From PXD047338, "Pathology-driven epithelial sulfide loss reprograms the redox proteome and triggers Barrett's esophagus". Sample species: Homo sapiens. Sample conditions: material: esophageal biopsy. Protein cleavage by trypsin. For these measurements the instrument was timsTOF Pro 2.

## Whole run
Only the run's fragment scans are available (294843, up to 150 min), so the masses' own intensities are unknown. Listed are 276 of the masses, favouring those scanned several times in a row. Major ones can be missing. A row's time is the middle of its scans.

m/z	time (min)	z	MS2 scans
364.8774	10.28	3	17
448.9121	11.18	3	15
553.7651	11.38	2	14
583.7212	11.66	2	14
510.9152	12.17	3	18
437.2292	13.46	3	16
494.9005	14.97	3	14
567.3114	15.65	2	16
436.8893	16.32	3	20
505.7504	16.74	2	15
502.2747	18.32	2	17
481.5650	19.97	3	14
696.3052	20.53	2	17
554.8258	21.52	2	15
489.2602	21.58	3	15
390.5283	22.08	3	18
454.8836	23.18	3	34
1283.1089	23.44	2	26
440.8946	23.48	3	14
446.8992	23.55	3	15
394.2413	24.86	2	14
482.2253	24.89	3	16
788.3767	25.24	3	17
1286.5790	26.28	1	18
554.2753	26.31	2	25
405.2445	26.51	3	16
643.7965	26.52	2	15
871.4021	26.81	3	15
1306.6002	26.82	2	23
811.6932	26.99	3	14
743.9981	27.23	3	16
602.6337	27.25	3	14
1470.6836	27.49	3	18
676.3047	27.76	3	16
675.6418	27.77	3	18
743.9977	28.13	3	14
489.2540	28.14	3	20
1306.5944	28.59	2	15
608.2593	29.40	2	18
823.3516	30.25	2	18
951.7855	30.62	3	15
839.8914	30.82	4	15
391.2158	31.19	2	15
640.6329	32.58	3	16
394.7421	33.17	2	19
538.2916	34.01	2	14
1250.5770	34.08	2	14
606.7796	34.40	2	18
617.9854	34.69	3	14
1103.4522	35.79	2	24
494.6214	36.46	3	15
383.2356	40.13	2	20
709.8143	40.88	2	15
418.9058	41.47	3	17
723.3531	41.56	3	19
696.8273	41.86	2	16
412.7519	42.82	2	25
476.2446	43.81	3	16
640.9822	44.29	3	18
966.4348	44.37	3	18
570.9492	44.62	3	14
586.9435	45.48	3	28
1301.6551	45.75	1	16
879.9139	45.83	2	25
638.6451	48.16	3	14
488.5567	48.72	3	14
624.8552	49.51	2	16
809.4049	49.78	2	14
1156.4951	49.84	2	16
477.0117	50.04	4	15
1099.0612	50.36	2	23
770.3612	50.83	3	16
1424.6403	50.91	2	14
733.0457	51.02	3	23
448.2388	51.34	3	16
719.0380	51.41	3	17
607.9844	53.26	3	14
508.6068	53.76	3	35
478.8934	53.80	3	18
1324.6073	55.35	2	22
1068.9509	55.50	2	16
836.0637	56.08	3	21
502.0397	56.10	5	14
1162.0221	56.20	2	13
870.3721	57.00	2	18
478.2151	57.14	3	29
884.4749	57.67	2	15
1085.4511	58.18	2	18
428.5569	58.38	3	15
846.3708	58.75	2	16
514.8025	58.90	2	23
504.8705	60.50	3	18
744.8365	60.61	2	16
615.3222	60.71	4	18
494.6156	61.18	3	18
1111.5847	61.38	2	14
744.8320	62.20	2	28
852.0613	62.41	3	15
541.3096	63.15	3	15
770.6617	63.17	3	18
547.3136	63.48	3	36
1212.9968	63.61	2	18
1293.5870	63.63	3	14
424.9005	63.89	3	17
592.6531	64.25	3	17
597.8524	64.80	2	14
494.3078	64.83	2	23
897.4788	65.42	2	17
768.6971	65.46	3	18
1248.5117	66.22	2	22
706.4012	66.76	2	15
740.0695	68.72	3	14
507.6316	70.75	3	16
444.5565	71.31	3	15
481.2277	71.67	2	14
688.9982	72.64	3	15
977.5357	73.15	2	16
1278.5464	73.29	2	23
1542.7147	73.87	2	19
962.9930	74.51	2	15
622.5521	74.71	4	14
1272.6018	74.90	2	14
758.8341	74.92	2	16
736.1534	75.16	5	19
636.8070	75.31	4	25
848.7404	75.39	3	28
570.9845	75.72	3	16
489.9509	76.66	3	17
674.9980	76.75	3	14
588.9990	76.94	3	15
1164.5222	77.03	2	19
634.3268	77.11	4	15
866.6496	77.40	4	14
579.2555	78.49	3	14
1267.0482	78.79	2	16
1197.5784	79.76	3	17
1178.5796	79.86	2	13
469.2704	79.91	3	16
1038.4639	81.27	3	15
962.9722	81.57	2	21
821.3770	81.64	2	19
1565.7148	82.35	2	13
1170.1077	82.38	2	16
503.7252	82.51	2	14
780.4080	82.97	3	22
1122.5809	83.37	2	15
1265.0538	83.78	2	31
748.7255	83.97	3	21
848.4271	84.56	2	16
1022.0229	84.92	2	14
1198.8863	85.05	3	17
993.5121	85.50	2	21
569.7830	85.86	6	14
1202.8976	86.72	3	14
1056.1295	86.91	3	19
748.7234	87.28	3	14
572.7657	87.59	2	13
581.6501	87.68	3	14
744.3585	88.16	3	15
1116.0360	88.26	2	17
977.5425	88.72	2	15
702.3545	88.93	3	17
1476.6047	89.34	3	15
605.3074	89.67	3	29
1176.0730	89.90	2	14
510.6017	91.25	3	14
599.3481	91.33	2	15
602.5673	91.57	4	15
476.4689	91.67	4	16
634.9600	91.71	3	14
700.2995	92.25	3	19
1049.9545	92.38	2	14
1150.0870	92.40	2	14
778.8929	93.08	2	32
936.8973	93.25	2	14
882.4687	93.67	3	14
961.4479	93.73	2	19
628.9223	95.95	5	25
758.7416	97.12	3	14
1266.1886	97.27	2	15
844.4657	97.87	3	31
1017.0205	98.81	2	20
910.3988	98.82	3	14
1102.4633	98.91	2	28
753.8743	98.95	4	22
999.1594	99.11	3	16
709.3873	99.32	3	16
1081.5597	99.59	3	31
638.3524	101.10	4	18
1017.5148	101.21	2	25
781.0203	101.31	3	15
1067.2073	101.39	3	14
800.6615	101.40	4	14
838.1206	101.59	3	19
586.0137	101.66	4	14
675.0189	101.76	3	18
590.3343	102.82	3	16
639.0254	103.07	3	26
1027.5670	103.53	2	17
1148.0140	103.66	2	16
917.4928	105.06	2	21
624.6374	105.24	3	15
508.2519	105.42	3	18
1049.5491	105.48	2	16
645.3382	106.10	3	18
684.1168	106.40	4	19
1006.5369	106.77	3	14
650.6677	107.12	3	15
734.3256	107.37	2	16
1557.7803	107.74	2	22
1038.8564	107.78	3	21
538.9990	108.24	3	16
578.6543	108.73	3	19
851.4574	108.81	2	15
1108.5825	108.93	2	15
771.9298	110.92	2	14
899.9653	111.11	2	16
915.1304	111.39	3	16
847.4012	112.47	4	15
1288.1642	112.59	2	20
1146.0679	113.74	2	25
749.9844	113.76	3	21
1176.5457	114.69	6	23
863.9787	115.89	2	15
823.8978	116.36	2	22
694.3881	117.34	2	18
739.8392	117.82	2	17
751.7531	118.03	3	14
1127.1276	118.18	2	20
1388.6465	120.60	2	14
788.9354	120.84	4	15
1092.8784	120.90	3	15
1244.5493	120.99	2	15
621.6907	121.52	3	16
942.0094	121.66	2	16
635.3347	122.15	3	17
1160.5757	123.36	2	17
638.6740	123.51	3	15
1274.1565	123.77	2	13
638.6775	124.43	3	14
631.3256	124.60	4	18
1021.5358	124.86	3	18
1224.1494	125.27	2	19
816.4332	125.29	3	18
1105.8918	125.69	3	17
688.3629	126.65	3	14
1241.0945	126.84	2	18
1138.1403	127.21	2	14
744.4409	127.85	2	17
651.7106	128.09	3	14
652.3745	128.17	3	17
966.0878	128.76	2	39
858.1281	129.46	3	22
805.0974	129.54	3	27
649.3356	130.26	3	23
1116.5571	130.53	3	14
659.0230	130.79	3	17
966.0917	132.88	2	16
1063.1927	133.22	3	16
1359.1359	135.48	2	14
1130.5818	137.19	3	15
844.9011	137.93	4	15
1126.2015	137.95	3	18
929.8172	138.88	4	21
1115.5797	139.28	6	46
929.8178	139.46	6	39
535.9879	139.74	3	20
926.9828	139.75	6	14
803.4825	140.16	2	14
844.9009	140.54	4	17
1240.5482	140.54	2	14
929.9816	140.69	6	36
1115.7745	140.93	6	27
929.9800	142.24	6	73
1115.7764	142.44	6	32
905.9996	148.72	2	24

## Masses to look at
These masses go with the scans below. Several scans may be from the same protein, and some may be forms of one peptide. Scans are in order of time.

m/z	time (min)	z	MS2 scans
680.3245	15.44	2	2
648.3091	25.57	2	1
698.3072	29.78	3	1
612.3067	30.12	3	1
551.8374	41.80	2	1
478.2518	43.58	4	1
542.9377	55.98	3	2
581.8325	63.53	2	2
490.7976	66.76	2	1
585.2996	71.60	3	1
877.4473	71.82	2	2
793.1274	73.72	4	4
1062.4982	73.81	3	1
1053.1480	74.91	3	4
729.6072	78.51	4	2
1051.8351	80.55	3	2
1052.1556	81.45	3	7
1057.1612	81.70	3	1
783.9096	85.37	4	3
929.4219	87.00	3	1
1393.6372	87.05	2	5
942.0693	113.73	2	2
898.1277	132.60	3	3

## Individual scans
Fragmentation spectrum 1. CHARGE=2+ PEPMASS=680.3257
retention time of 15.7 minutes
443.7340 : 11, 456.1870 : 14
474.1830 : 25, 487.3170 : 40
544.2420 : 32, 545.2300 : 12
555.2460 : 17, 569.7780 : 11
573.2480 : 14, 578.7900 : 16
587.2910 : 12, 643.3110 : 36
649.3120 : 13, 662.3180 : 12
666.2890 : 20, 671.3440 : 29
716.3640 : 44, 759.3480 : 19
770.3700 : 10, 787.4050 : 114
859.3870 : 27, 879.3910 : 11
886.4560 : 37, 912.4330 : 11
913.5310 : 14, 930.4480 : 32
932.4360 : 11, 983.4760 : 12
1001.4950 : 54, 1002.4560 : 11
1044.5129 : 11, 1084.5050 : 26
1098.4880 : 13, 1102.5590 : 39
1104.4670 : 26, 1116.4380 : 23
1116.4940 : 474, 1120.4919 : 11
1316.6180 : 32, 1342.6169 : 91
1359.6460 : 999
Proposed peptides:
#1 DAATDVASRNDPK (0.99)
Source protein: Protein-glutamine gamma-glutamyltransferase E (TGM3, Q08188)
Peak annotations: 1359.6460 is p; 1116.4940 is b11; 787.4050 is y7; 1001.4950 is y9; 716.3640 is y6; 1102.5590 is y10; 886.4560 is y8; 474.1830 is b5; 555.2460 is b6-H2O; 578.7900 is y11-NH3++; 573.2480 is b6; 1098.4880 is b11-H2O; 983.4760 is y9-H2O; 587.2910 is y11++; 443.7340 is y8++; 770.3700 is y7-NH3

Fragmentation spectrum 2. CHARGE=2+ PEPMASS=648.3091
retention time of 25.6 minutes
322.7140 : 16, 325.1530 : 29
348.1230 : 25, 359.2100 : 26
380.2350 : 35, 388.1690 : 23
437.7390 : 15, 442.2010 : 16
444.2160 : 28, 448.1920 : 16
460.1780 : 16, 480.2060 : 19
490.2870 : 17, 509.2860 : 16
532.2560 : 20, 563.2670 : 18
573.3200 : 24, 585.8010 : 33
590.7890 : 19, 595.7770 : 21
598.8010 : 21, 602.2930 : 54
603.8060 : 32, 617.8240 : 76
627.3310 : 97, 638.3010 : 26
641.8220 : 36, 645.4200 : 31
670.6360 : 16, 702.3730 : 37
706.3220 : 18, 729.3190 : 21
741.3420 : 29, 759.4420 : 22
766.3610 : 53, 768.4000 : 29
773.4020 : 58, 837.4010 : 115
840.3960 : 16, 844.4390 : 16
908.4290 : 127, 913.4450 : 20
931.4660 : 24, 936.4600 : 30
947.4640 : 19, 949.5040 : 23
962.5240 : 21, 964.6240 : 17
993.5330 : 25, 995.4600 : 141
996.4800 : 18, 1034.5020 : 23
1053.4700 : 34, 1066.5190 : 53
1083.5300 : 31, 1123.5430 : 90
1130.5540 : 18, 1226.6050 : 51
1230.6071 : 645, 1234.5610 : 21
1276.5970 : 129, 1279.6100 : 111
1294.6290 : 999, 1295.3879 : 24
Proposed peptides:
#1 ATGASAAEM(ox)IETK (0.99)
Source protein: Ankyrin repeat and SAM domain-containing protein 1A (ANKS1A, Q92625)
Peak annotations: 995.4600 is y9; 908.4290 is y8; 837.4010 is y7; 1123.5430 is y11; 773.4020 is y7-CH4SO; 766.3610 is y6; 1066.5190 is y10; 573.3200 is y5-CH4SO; 931.4660 is y9-CH4SO; 490.2870 is y4; 844.4390 is y8-CH4SO

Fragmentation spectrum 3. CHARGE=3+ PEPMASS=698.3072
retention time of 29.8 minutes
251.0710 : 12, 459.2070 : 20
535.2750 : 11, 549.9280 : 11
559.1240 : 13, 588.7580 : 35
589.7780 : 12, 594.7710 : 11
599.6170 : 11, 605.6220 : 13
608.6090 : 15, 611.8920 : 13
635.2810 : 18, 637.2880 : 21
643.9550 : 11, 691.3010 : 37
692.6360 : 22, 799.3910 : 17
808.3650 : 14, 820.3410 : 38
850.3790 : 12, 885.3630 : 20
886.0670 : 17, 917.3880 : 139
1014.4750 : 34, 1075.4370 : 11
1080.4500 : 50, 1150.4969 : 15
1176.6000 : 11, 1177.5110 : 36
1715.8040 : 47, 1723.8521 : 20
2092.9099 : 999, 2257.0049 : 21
Proposed peptides:
#1 M(diox)DVTDKYKYPEGSDQER (0.35)
Source protein: Protein-glutamine gamma-glutamyltransferase E (TGM3, Q08188), if the peptide is right
Peak annotations: 2092.9099 is p; 917.3880 is y8; 1080.4500 is y9; 1715.8040 is y14; 820.3410 is y7; 691.3010 is y6; 588.7580 is b9++; 692.6360 is p-NH3+++; 637.2880 is b10++; 885.3630 is b7; 459.2070 is y8++; 605.6220 is y15+++; 251.0710 is a2

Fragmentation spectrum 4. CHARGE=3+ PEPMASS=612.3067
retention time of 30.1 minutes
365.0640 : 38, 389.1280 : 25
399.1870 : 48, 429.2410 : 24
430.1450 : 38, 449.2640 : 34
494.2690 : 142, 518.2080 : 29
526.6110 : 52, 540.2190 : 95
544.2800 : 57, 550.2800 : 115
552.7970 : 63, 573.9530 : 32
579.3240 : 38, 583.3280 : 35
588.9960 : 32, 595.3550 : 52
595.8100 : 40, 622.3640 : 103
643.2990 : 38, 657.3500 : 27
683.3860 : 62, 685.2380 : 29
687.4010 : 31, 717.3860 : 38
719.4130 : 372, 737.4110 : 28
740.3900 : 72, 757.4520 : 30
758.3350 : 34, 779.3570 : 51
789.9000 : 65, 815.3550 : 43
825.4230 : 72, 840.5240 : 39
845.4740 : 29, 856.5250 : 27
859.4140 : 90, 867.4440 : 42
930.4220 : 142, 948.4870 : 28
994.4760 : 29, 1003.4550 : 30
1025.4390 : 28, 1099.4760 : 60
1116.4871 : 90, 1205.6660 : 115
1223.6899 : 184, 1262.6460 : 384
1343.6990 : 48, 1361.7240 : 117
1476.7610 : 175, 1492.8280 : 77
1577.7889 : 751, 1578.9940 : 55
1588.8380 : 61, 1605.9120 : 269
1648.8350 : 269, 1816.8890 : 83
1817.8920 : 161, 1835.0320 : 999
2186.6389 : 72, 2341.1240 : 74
Against scan 1, the neutral mass is about 475.26 Da heavier. Shared peaks include scan 1's b11. Moved by the same mass: scan 1's y7 to 1262.6460 (y11 here), y8 to 1361.7240 (y12 here), y9 to 1476.7610 (y13 here), y10 to 1577.7889 (y14 here).
Proposed peptides:
#1 DAATDVASRNDPKYVGR (0.99)
Source protein: Protein-glutamine gamma-glutamyltransferase E (TGM3, Q08188)
Peak annotations: 1577.7889 is y14; 1262.6460 is y11; 719.4130 is y6; 1648.8350 is y15; 1476.7610 is y13; 494.2690 is y4; 1361.7240 is y12; 550.2800 is y15+++; 622.3640 is y5; 1116.4871 is b11; 552.7970 is y9++; 544.2800 is y9-NH3++; 948.4870 is y8

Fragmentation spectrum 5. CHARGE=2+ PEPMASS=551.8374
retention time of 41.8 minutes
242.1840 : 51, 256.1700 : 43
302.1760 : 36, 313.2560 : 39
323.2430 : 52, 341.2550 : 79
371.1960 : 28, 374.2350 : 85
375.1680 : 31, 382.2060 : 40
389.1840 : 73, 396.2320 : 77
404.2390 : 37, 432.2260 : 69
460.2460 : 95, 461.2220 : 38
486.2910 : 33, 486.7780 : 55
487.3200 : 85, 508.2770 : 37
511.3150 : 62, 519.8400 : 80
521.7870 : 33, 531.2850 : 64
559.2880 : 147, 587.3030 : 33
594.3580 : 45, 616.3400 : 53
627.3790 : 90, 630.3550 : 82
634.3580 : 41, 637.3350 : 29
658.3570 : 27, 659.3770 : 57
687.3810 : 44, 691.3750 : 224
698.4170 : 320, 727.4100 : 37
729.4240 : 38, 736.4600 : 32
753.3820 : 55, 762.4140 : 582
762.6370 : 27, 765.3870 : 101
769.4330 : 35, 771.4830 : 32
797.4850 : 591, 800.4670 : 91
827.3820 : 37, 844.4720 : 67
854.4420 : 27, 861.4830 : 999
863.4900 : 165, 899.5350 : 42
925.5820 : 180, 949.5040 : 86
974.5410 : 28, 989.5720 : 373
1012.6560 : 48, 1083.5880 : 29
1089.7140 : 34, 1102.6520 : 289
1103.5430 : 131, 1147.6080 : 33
Proposed peptides:
#1 LKVAGM(ox)LAVGK (0.99)
Source protein: Protein-glutamine gamma-glutamyltransferase E (TGM3, Q08188)
Peak annotations: 861.4830 is y9; 797.4850 is y9-CH4SO; 762.4140 is y8; 989.5720 is y10; 698.4170 is y8-CH4SO; 1102.6520 is p; 691.3750 is y7; 925.5820 is y10-CH4SO; 800.4670 is b8; 627.3790 is y7-CH4SO; 487.3200 is y5; 374.2350 is y4; 341.2550 is b3; 389.1840 is int(AGM(ox)L); 844.4720 is y9-NH3; 486.7780 is y10-NH3++; 616.3400 is b6; 323.2430 is b3-H2O; 242.1840 is b2; 899.5350 is b9; 634.3580 is y6; 313.2560 is a3; 729.4240 is b7; 375.1680 is int(VAGM(ox))

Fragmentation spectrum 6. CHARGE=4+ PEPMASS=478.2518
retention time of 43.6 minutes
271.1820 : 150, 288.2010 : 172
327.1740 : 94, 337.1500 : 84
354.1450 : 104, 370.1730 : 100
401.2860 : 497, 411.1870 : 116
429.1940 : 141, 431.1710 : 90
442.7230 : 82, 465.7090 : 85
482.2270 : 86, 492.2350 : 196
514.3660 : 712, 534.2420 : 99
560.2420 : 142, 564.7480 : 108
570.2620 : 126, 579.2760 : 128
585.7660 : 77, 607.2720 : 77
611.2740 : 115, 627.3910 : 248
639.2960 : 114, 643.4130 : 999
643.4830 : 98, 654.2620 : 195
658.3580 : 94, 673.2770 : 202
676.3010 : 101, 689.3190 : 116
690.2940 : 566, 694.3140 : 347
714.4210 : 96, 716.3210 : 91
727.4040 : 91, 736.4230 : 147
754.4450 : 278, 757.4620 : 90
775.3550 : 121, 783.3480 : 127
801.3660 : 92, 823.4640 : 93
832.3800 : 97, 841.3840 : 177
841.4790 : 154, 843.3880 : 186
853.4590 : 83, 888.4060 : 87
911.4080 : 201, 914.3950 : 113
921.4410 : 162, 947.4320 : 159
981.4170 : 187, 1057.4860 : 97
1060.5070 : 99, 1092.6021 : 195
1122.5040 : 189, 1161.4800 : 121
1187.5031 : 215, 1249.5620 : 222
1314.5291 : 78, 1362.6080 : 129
Proposed peptides:
#1 QAHHTDKFSSQELILR (0.90)
Source protein: Protein-glutamine gamma-glutamyltransferase E (TGM3, Q08188)
Peak annotations: 643.4130 is y5; 514.3660 is y4; 690.2940 is b6; 401.2860 is y3; 754.4450 is y6-NH3; 1249.5620 is b11-H2O; 1092.6021 is y9; 1122.5040 is b10-NH3; 288.2010 is y2; 841.4790 is y7-NH3; 570.2620 is b10++; 801.3660 is b7-NH3

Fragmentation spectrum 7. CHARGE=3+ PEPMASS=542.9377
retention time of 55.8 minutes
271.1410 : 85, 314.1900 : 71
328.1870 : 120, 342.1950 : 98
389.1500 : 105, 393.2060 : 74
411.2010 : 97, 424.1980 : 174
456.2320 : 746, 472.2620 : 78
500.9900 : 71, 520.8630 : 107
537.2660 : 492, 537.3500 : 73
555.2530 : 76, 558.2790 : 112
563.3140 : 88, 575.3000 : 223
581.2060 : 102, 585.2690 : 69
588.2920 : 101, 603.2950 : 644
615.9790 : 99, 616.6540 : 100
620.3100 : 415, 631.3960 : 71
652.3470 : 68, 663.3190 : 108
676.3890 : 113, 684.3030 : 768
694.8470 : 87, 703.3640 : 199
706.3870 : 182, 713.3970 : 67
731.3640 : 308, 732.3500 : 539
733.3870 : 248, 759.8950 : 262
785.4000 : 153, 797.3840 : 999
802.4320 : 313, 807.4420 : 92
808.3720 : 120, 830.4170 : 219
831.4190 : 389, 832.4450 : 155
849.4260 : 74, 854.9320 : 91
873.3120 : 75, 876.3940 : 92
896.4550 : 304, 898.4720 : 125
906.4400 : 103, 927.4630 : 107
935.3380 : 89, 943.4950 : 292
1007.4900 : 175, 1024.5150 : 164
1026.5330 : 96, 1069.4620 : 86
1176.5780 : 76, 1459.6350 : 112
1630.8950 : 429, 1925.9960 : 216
Proposed peptides:
#1 RGQNFQVLM(ox)IM(diox)NK (0.90)
Source protein: Protein-glutamine gamma-glutamyltransferase E (TGM3, Q08188)
Peak annotations: 797.3840 is y6; 684.3030 is y5; 456.2320 is b4; 603.2950 is b5; 732.3500 is b12-NH3++; 537.2660 is y4; 802.4320 is a7; 731.3640 is b6; 896.4550 is y7; 943.4950 is b8; 733.3870 is y6-CH4SO; 575.3000 is a5; 830.4170 is b7; 703.3640 is a6; 1007.4900 is y8-NH3; 1024.5150 is y8; 342.1950 is b3; 472.2620 is b8++; 314.1900 is a3

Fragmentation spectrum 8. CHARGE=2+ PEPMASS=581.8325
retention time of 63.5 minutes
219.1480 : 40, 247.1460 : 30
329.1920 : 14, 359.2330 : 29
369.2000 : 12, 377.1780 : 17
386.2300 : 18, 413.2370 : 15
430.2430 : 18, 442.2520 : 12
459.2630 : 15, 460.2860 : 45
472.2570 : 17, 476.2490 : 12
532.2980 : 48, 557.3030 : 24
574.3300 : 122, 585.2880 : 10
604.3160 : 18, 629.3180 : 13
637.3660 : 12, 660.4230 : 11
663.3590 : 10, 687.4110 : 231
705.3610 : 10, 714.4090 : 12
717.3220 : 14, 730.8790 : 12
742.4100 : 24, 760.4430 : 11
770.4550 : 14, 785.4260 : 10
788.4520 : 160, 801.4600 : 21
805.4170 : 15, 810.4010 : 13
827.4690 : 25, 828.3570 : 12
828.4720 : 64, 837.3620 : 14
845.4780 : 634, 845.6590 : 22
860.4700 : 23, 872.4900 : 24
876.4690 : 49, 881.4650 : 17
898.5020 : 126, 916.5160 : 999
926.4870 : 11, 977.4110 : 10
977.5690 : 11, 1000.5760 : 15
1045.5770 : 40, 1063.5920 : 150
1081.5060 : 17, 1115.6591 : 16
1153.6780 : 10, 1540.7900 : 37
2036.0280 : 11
Proposed peptides:
#1 VFAGTLNTALR (0.99)
Source protein: Protein-glutamine gamma-glutamyltransferase E (TGM3, Q08188)
Peak annotations: 916.5160 is y9; 845.4780 is y8; 687.4110 is y6; 788.4520 is y7; 1063.5920 is y10; 898.5020 is y9-H2O; 574.3300 is y5; 532.2980 is y10++; 460.2860 is y4; 1045.5770 is y10-H2O; 219.1480 is a2; 247.1460 is b2; 359.2330 is y3; 827.4690 is y8-H2O; 557.3030 is y5-NH3; 377.1780 is int(FAGT); 770.4550 is y7-H2O; 476.2490 is b5

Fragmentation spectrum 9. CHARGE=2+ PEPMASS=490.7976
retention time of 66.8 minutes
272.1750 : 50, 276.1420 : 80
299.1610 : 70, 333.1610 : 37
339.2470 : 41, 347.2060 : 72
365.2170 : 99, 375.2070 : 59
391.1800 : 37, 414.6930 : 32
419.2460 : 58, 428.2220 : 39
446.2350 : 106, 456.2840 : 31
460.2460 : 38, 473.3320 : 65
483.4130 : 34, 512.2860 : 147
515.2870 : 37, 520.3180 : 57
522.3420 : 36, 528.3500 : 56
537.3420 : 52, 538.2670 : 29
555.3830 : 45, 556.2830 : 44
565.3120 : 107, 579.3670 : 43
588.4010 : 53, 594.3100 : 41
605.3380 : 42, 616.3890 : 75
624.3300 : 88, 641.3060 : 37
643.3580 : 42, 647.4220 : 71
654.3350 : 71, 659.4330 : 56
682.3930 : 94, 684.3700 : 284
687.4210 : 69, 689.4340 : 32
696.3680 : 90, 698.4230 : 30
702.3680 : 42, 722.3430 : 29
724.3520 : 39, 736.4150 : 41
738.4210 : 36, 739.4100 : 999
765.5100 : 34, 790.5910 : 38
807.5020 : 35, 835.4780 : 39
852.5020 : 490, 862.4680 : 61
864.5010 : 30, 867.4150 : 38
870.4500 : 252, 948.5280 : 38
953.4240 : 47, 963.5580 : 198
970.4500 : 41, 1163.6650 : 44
Proposed peptides:
#1 KIGGIFAFK (0.99)
Source protein: Sterol carrier protein 2 (SCP2, P22307)
Peak annotations: 739.4100 is y7; 852.5020 is y8; 512.2860 is y4; 365.2170 is y3; 682.3930 is y6; 616.3890 is b6; 347.2060 is y3-H2O; 687.4210 is b7; 835.4780 is y8-NH3

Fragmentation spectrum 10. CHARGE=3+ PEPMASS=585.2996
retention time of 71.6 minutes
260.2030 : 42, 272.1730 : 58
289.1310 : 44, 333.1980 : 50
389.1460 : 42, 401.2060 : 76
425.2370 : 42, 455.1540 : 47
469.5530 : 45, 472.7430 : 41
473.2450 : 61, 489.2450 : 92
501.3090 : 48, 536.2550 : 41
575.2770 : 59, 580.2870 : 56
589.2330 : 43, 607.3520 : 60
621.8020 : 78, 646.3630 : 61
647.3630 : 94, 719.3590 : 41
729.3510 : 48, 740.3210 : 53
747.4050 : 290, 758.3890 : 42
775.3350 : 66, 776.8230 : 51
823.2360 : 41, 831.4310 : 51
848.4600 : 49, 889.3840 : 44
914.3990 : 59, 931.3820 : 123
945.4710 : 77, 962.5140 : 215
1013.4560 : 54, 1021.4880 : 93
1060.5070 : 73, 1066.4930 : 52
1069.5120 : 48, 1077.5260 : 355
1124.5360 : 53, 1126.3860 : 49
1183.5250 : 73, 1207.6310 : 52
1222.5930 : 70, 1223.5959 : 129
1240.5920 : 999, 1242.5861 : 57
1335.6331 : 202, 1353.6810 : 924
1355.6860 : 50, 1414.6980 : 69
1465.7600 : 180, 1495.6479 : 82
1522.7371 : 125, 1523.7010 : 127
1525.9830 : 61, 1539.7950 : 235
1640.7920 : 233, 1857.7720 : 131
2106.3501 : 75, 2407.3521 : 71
Proposed peptides:
#1 ITWLYDNTTGKQWK (0.99)
Source protein: Protein-glutamine gamma-glutamyltransferase E (TGM3, Q08188)
Peak annotations: 1240.5920 is y10; 1353.6810 is y11; 1077.5260 is y9; 747.4050 is y6; 1640.7920 is y13; 962.5140 is y8; 1522.7371 is y12-NH3; 945.4710 is y8-NH3; 1060.5070 is y9-NH3; 1222.5930 is y10-H2O; 646.3630 is y5; 473.2450 is y8-NH3++; 831.4310 is y7-NH3; 333.1980 is y2; 848.4600 is y7; 472.7430 is y8-H2O++

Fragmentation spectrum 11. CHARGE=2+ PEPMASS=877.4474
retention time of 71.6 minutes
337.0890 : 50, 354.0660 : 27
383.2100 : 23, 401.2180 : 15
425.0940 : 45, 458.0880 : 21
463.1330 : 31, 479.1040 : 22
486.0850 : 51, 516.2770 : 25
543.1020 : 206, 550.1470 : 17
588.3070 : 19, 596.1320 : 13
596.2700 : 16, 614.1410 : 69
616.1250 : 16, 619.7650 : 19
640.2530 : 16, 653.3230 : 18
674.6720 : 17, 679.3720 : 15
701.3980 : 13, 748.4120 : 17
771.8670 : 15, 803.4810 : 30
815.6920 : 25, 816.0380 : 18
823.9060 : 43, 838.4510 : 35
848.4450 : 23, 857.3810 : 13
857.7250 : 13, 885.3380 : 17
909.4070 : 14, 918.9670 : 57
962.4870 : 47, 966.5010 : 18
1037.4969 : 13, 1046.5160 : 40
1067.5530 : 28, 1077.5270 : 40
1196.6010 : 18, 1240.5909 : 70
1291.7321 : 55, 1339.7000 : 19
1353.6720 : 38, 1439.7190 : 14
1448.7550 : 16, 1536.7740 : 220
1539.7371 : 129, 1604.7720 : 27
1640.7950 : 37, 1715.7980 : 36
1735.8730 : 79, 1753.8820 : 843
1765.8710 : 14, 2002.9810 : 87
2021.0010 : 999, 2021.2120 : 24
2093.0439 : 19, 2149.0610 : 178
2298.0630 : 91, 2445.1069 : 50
The same neutral mass as scan 10, at another charge and at about the same time. Recurring here: that scan's y9, y10, y11 and y13.
Proposed peptides:
#1 ITWLYDNTTGKQWK (0.90)
Source protein: Protein-glutamine gamma-glutamyltransferase E (TGM3, Q08188)
Peak annotations: 1753.8820 is p; 1539.7371 is y12; 1240.5909 is y10; 1077.5270 is y9; 1353.6720 is y11; 1640.7950 is y13; 383.2100 is b3-H2O; 401.2180 is b3

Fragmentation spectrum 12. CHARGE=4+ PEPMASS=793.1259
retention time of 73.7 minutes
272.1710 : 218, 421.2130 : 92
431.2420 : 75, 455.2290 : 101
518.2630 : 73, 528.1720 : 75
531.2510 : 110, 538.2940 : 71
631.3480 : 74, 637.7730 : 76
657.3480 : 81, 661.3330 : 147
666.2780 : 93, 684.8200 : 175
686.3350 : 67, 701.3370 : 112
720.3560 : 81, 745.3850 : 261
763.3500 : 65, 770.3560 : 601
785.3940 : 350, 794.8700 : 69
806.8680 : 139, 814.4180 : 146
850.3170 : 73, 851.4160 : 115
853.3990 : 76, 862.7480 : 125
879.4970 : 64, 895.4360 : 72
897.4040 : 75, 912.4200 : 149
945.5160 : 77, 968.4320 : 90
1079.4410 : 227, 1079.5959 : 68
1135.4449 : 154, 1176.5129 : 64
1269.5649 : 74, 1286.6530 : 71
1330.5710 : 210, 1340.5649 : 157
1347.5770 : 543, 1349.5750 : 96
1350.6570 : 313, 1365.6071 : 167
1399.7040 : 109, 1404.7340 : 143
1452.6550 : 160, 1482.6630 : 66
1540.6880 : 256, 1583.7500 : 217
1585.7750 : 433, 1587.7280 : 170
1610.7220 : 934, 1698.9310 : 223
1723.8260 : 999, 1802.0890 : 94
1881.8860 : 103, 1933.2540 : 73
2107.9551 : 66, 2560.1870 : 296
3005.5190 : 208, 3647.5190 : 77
Proposed peptides:
#1 VLSAM(ox)INSNDDNGVLAGNW(ox)SGTYTGGRDPR (0.35)
Source protein: Protein-glutamine gamma-glutamyltransferase E (TGM3, Q08188), if the peptide is right
Peak annotations: 1723.8260 is y16; 1610.7220 is y15; 770.3560 is y14++; 1347.5770 is b13; 745.3850 is b7; 272.1710 is y2; 1330.5710 is b13-NH3; 684.8200 is y12++; 814.4180 is b8-H2O; 531.2510 is y10-H2O++; 657.3480 is y6; 853.3990 is y16-H2O++; 631.3480 is b6; 518.2630 is b5; 1482.6630 is y13; 1176.5129 is b11

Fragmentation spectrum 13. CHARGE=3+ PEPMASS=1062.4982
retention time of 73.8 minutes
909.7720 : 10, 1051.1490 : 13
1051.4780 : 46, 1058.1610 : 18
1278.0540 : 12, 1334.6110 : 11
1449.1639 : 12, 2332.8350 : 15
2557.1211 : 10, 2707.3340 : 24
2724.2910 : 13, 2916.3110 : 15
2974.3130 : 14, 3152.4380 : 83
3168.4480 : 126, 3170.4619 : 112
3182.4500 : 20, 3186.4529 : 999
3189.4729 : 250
Proposed peptides:
#1 VLSAM(ox)INSNDDNGVLAGNW(diox)SGTYTGGRDPR (0.25)
Source protein: Protein-glutamine gamma-glutamyltransferase E (TGM3, Q08188), if the peptide is right
Peak annotations: 1449.1639 is b28-NH3++; 1278.0540 is y24++; 1334.6110 is y25++

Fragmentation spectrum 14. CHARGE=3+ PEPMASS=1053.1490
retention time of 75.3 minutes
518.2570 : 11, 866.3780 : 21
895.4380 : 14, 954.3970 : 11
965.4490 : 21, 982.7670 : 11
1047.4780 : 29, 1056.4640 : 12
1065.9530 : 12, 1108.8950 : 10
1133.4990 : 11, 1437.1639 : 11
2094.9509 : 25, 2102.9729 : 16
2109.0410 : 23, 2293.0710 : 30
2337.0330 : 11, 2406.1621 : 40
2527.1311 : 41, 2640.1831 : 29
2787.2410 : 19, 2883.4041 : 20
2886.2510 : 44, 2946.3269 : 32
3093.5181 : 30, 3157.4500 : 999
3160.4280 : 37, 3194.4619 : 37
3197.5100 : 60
Proposed peptides:
#1 VLSAM(ox)INSNDDNGVLAGNW(kyn)SGTYTGGRDPR (0.25)
Source protein: Protein-glutamine gamma-glutamyltransferase E (TGM3, Q08188), if the peptide is right
Peak annotations: 3157.4500 is p; 2886.2510 is b28; 2527.1311 is y24; 2640.1831 is y25; 1047.4780 is p-NH3+++; 2787.2410 is y26; 518.2570 is b5

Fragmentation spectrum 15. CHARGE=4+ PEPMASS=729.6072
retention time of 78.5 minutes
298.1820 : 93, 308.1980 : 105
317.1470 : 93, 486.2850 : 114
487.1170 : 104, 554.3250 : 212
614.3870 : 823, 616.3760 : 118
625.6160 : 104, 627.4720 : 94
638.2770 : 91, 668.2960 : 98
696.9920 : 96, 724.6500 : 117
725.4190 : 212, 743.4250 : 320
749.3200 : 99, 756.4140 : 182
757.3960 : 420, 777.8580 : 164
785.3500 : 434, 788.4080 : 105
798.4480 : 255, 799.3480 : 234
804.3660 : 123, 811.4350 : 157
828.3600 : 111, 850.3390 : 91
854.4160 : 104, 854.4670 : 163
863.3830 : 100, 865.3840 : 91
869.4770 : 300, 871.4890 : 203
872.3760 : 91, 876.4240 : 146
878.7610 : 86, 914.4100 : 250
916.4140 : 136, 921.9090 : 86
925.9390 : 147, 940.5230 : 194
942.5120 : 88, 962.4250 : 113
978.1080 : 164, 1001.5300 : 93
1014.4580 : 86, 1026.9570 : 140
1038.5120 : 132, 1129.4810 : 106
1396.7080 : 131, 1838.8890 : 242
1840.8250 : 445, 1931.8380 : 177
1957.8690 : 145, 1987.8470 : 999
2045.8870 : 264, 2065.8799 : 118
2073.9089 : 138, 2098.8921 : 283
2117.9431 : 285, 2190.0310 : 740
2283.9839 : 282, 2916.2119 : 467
Proposed peptides:
#1 LKPNTPFAATSSM(ox)GLETEEQEPSIIGK with an aluminium ion in place of three protons (+23.958 Da); the site is not settled (0.40)
Source protein: Protein-glutamine gamma-glutamyltransferase E (TGM3, Q08188), if the peptide is right
Peak annotations: 614.3870 is y6; 743.4250 is y7; 869.4770 is b8; 2117.9431 is y20; 2283.9839 is b21-H2O; 798.4480 is b7; 554.3250 is b5; 725.4190 is y7-H2O; 871.4890 is y8; 940.5230 is b9; 854.4670 is y8-NH3; 1957.8690 is y18-H2O; 1014.4580 is b19-NH3++

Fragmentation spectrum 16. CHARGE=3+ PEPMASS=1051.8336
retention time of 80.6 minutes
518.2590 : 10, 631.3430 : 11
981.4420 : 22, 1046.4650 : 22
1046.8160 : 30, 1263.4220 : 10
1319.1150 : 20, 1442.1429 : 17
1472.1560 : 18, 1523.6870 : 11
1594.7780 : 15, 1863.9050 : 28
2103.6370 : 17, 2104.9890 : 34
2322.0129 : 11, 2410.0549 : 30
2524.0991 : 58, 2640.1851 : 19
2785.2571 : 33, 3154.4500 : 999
Proposed peptides:
#1 VLSAM(ox)INSNDDNGVLAGNWSGTYTGGRDPR (0.60)
Source protein: Protein-glutamine gamma-glutamyltransferase E (TGM3, Q08188), if the peptide is right
Peak annotations: 1863.9050 is y18; 631.3430 is b6; 1523.6870 is y14; 2322.0129 is y22; 518.2590 is b5

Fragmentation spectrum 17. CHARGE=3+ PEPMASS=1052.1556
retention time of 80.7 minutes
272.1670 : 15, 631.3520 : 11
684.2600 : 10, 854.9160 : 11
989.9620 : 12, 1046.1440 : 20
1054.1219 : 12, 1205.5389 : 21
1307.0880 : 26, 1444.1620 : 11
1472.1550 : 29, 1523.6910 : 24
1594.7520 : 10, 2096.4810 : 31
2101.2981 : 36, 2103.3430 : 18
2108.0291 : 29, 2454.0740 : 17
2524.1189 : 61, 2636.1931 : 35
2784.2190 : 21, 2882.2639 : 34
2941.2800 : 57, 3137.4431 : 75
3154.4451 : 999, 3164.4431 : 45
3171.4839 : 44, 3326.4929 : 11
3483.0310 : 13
Proposed peptides:
#1 VLSAM(ox)INSNDDN(deam)GVLAGNWSGTYTGGRDPR (0.40)
Source protein: Protein-glutamine gamma-glutamyltransferase E (TGM3, Q08188), if the peptide is right
Peak annotations: 3154.4451 is p; 2524.1189 is y24; 1523.6910 is y14; 1205.5389 is y23++; 2784.2190 is y26; 1046.1440 is p-H2O+++; 272.1670 is y2; 989.9620 is y19++; 631.3520 is b6; 1594.7520 is y15

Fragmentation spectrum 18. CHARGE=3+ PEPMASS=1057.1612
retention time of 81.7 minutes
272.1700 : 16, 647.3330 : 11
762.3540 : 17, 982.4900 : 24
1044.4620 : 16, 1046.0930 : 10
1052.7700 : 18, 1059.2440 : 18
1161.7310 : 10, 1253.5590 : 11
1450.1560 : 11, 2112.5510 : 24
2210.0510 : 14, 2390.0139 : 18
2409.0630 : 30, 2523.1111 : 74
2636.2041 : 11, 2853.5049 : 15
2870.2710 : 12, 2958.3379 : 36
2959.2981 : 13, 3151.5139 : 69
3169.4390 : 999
Proposed peptides:
#1 VLSAM(diox)INSNDDNGVLAGNWSGTYTGGRDPR (0.35)
Source protein: Protein-glutamine gamma-glutamyltransferase E (TGM3, Q08188), if the peptide is right
Peak annotations: 3169.4390 is p; 2523.1111 is y24; 2409.0630 is y23; 762.3540 is y14++; 272.1700 is y2; 2870.2710 is y27; 2636.2041 is y25; 647.3330 is b6; 1253.5590 is y24-NH3++

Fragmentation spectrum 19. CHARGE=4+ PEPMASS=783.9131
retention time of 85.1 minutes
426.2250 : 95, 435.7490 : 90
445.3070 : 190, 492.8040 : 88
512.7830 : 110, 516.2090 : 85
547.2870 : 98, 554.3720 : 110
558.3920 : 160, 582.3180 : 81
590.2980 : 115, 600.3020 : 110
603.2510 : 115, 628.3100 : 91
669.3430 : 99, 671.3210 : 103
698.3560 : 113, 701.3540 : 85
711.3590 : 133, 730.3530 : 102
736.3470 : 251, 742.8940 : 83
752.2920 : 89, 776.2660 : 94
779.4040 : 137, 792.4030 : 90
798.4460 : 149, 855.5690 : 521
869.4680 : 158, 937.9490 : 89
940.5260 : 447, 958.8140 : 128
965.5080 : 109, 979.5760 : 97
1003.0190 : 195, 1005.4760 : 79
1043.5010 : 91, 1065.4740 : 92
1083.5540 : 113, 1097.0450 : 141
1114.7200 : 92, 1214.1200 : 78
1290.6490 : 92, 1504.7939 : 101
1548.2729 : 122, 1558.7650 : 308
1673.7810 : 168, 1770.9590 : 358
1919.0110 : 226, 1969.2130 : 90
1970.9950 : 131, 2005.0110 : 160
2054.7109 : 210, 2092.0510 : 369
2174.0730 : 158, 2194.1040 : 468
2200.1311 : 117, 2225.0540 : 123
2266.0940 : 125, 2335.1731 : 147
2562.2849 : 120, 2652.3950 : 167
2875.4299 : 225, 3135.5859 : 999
Proposed peptides:
#1 LKPNTPFAATSSM(ox)GLETEEQEPSIIGKLK (0.90)
Source protein: Protein-glutamine gamma-glutamyltransferase E (TGM3, Q08188)
Peak annotations: 855.5690 is y8; 940.5260 is b9; 2092.0510 is y19; 1770.9590 is y16; 1003.0190 is y18++; 445.3070 is y4; 558.3920 is y5; 2005.0110 is y18; 798.4460 is b7; 2335.1731 is y22; 1097.0450 is y20++; 779.4040 is p-H2O++++; 2562.2849 is y24-NH3; 2200.1311 is y21-CH4SO; 512.7830 is b10-NH3++; 628.3100 is int(PNTPFA); 792.4030 is y14-NH3++; 937.9490 is b18-NH3++; 492.8040 is y9++; 701.3540 is b14-H2O++

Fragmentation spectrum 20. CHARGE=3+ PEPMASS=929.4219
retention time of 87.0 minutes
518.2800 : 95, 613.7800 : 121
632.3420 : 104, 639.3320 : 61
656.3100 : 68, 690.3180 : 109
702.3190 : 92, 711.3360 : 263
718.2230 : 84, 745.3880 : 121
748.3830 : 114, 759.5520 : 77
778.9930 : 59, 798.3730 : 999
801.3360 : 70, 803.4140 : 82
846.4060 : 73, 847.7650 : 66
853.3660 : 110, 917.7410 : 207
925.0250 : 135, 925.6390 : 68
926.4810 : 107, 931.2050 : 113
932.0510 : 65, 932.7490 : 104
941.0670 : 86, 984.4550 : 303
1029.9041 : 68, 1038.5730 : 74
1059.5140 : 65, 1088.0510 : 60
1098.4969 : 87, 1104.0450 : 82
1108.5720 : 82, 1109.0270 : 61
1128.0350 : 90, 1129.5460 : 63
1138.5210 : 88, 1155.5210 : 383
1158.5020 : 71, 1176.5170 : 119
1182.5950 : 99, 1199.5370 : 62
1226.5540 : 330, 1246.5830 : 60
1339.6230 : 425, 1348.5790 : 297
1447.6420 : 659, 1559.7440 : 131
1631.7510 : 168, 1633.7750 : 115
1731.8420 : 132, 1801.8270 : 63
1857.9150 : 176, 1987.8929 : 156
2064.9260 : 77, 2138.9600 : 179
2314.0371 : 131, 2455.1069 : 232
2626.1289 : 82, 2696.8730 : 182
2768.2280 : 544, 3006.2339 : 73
Proposed peptides:
#1 VLSAM(ox)INSNDDN(deam)GVLAGNWSGTYTGGR (0.85)
Source protein: Protein-glutamine gamma-glutamyltransferase E (TGM3, Q08188)
Peak annotations: 798.3730 is y8; 1447.6420 is b14; 1339.6230 is y13; 1155.5210 is y11; 1226.5540 is y12; 984.4550 is y9; 1348.5790 is b13; 711.3360 is y7; 1631.7510 is b16; 613.7800 is y12++; 745.3880 is b7; 1176.5170 is b11; 748.3830 is y15++; 1098.4969 is y10; 1158.5020 is b11-H2O; 1199.5370 is y23-H2O++

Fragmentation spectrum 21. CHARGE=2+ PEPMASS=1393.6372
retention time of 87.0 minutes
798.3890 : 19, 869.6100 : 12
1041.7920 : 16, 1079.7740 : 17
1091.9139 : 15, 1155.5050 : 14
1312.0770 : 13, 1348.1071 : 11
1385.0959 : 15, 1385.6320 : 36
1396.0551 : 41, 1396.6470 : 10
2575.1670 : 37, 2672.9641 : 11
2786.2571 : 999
Proposed peptides:
#1 VLSAM(ox)INSNDDN(deam)GVLAGNWSGTYTGGR (0.35)
#2 VLSAM(ox)IN(deam)SNDDNGVLAGNWSGTYTGGR (0.05)
#3 VLSAM(ox)INSN(deam)DDNGVLAGNWSGTYTGGR (0.05)
#4 VLSAM(ox)INSNDDNGVLAGNWSGTYTGGR isolated at M+1 (0.05)
Source protein: Protein-glutamine gamma-glutamyltransferase E (TGM3, Q08188), if the peptide is right
Peak annotations for the leading candidate: 2786.2571 is p; 798.3890 is y8; 1155.5050 is y11

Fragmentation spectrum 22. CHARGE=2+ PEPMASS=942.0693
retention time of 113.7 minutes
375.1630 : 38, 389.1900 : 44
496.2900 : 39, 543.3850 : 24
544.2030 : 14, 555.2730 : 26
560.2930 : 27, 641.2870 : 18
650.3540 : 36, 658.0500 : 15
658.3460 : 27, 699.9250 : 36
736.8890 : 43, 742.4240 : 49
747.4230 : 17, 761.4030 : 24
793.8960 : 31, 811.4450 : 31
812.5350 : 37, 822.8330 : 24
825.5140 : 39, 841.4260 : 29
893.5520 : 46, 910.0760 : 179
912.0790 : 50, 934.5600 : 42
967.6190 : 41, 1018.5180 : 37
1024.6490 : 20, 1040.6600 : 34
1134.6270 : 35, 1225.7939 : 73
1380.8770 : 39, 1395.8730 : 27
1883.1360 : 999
Proposed peptides:
#1 VAGM(ox)LAVGKEVNLVLLLK (0.60)
Source protein: Protein-glutamine gamma-glutamyltransferase E (TGM3, Q08188), if the peptide is right
Peak annotations: 1883.1360 is p; 910.0760 is p-CH4SO++; 1225.7939 is y11; 375.1630 is b4; 1040.6600 is y9; 1395.8730 is y13; 747.4230 is b15-NH3++

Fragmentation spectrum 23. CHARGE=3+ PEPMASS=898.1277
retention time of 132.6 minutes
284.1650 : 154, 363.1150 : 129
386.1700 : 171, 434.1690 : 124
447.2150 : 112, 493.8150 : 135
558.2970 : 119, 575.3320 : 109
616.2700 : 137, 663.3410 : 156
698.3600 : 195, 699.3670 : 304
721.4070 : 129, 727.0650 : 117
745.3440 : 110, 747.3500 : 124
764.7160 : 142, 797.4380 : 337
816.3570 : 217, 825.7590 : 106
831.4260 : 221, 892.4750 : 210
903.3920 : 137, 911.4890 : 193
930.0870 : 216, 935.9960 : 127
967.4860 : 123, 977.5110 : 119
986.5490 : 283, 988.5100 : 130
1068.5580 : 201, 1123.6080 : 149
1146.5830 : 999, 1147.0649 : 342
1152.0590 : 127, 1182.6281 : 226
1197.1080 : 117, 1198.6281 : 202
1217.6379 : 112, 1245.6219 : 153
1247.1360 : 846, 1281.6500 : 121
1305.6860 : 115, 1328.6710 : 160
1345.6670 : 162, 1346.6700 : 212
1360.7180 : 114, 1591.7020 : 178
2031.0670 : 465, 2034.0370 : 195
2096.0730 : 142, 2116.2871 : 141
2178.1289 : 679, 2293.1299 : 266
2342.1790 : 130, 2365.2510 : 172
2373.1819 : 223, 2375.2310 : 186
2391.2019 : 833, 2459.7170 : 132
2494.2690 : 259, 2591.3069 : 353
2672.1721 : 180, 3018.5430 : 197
Proposed peptides:
#1 TVTVNM(ox)TAWTIIYNGTLVHEVWK (0.90)
Source protein: Protein-glutamine gamma-glutamyltransferase E (TGM3, Q08188)
Peak annotations: 1146.5830 is y19++; 2391.2019 is y20; 2178.1289 is y18; 2031.0670 is y17; 2591.3069 is y22; 797.4380 is y6; 699.3670 is b7-CH4SO; 1182.6281 is y10; 2373.1819 is y20-H2O; 831.4260 is y21+++; 1346.6700 is y11 13C; 698.3600 is y5; 1345.6670 is y11; 1328.6710 is y11-NH3; 284.1650 is b3-H2O; 2342.1790 is b21-H2O; 434.1690 is int(NM(ox)TA); 745.3440 is b7-H2O

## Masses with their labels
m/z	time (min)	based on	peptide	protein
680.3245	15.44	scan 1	DAATDVASRNDPK	TGM3
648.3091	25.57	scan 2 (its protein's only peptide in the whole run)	ATGASAAEM(ox)IETK	ANKS1A (rests on one peptide)
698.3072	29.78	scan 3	M(diox)DVTDKYKYPEGSDQER (only a guess)	TGM3, if the peptide is right
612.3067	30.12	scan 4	DAATDVASRNDPKYVGR	TGM3
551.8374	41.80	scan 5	LKVAGM(ox)LAVGK	TGM3
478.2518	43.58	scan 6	QAHHTDKFSSQELILR	TGM3
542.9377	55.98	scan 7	RGQNFQVLM(ox)IM(diox)NK	TGM3
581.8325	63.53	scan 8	VFAGTLNTALR	TGM3
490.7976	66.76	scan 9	KIGGIFAFK	SCP2
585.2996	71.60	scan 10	ITWLYDNTTGKQWK	TGM3
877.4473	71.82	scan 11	ITWLYDNTTGKQWK	TGM3
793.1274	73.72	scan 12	VLSAM(ox)INSNDDNGVLAGNW(ox)SGTYTGGRDPR (only a guess)	TGM3, if the peptide is right
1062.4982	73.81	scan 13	VLSAM(ox)INSNDDNGVLAGNW(diox)SGTYTGGRDPR (only a guess)	TGM3, if the peptide is right
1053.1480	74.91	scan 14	VLSAM(ox)INSNDDNGVLAGNW(kyn)SGTYTGGRDPR (only a guess)	TGM3, if the peptide is right
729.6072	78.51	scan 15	LKPNTPFAATSSM(ox)GLETEEQEPSIIGK, carrying an aluminium ion in place of three protons (+23.958 Da) at an undetermined site (only a guess)	TGM3, if the peptide is right
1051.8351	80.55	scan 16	VLSAM(ox)INSNDDNGVLAGNWSGTYTGGRDPR (uncertain)	TGM3, if the peptide is right
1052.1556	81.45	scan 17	VLSAM(ox)INSNDDN(deam)GVLAGNWSGTYTGGRDPR (only a guess)	TGM3, if the peptide is right
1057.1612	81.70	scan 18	VLSAM(diox)INSNDDNGVLAGNWSGTYTGGRDPR (only a guess)	TGM3, if the peptide is right
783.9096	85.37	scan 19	LKPNTPFAATSSM(ox)GLETEEQEPSIIGKLK	TGM3
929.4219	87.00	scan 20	VLSAM(ox)INSNDDN(deam)GVLAGNWSGTYTGGR	TGM3
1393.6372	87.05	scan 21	VLSAM(ox)INSNDDN(deam)GVLAGNWSGTYTGGR (only a guess)	TGM3, if the peptide is right
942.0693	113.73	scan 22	VAGM(ox)LAVGKEVNLVLLLK (uncertain)	TGM3, if the peptide is right
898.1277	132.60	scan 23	TVTVNM(ox)TAWTIIYNGTLVHEVWK	TGM3

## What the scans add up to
- Scans 1, 4, 5, 6, 7, 8, 10, 11, 19, 20 and 23: 10 peptides of Protein-glutamine gamma-glutamyltransferase E (TGM3, Q08188). These scans cover residues 18-46, 202-245, 275-285, 398-411, 460-497 and 514-536 of its 693 residues. Scans 3, 12, 13, 14, 15, 16, 17, 18, 21 and 22 may belong here too.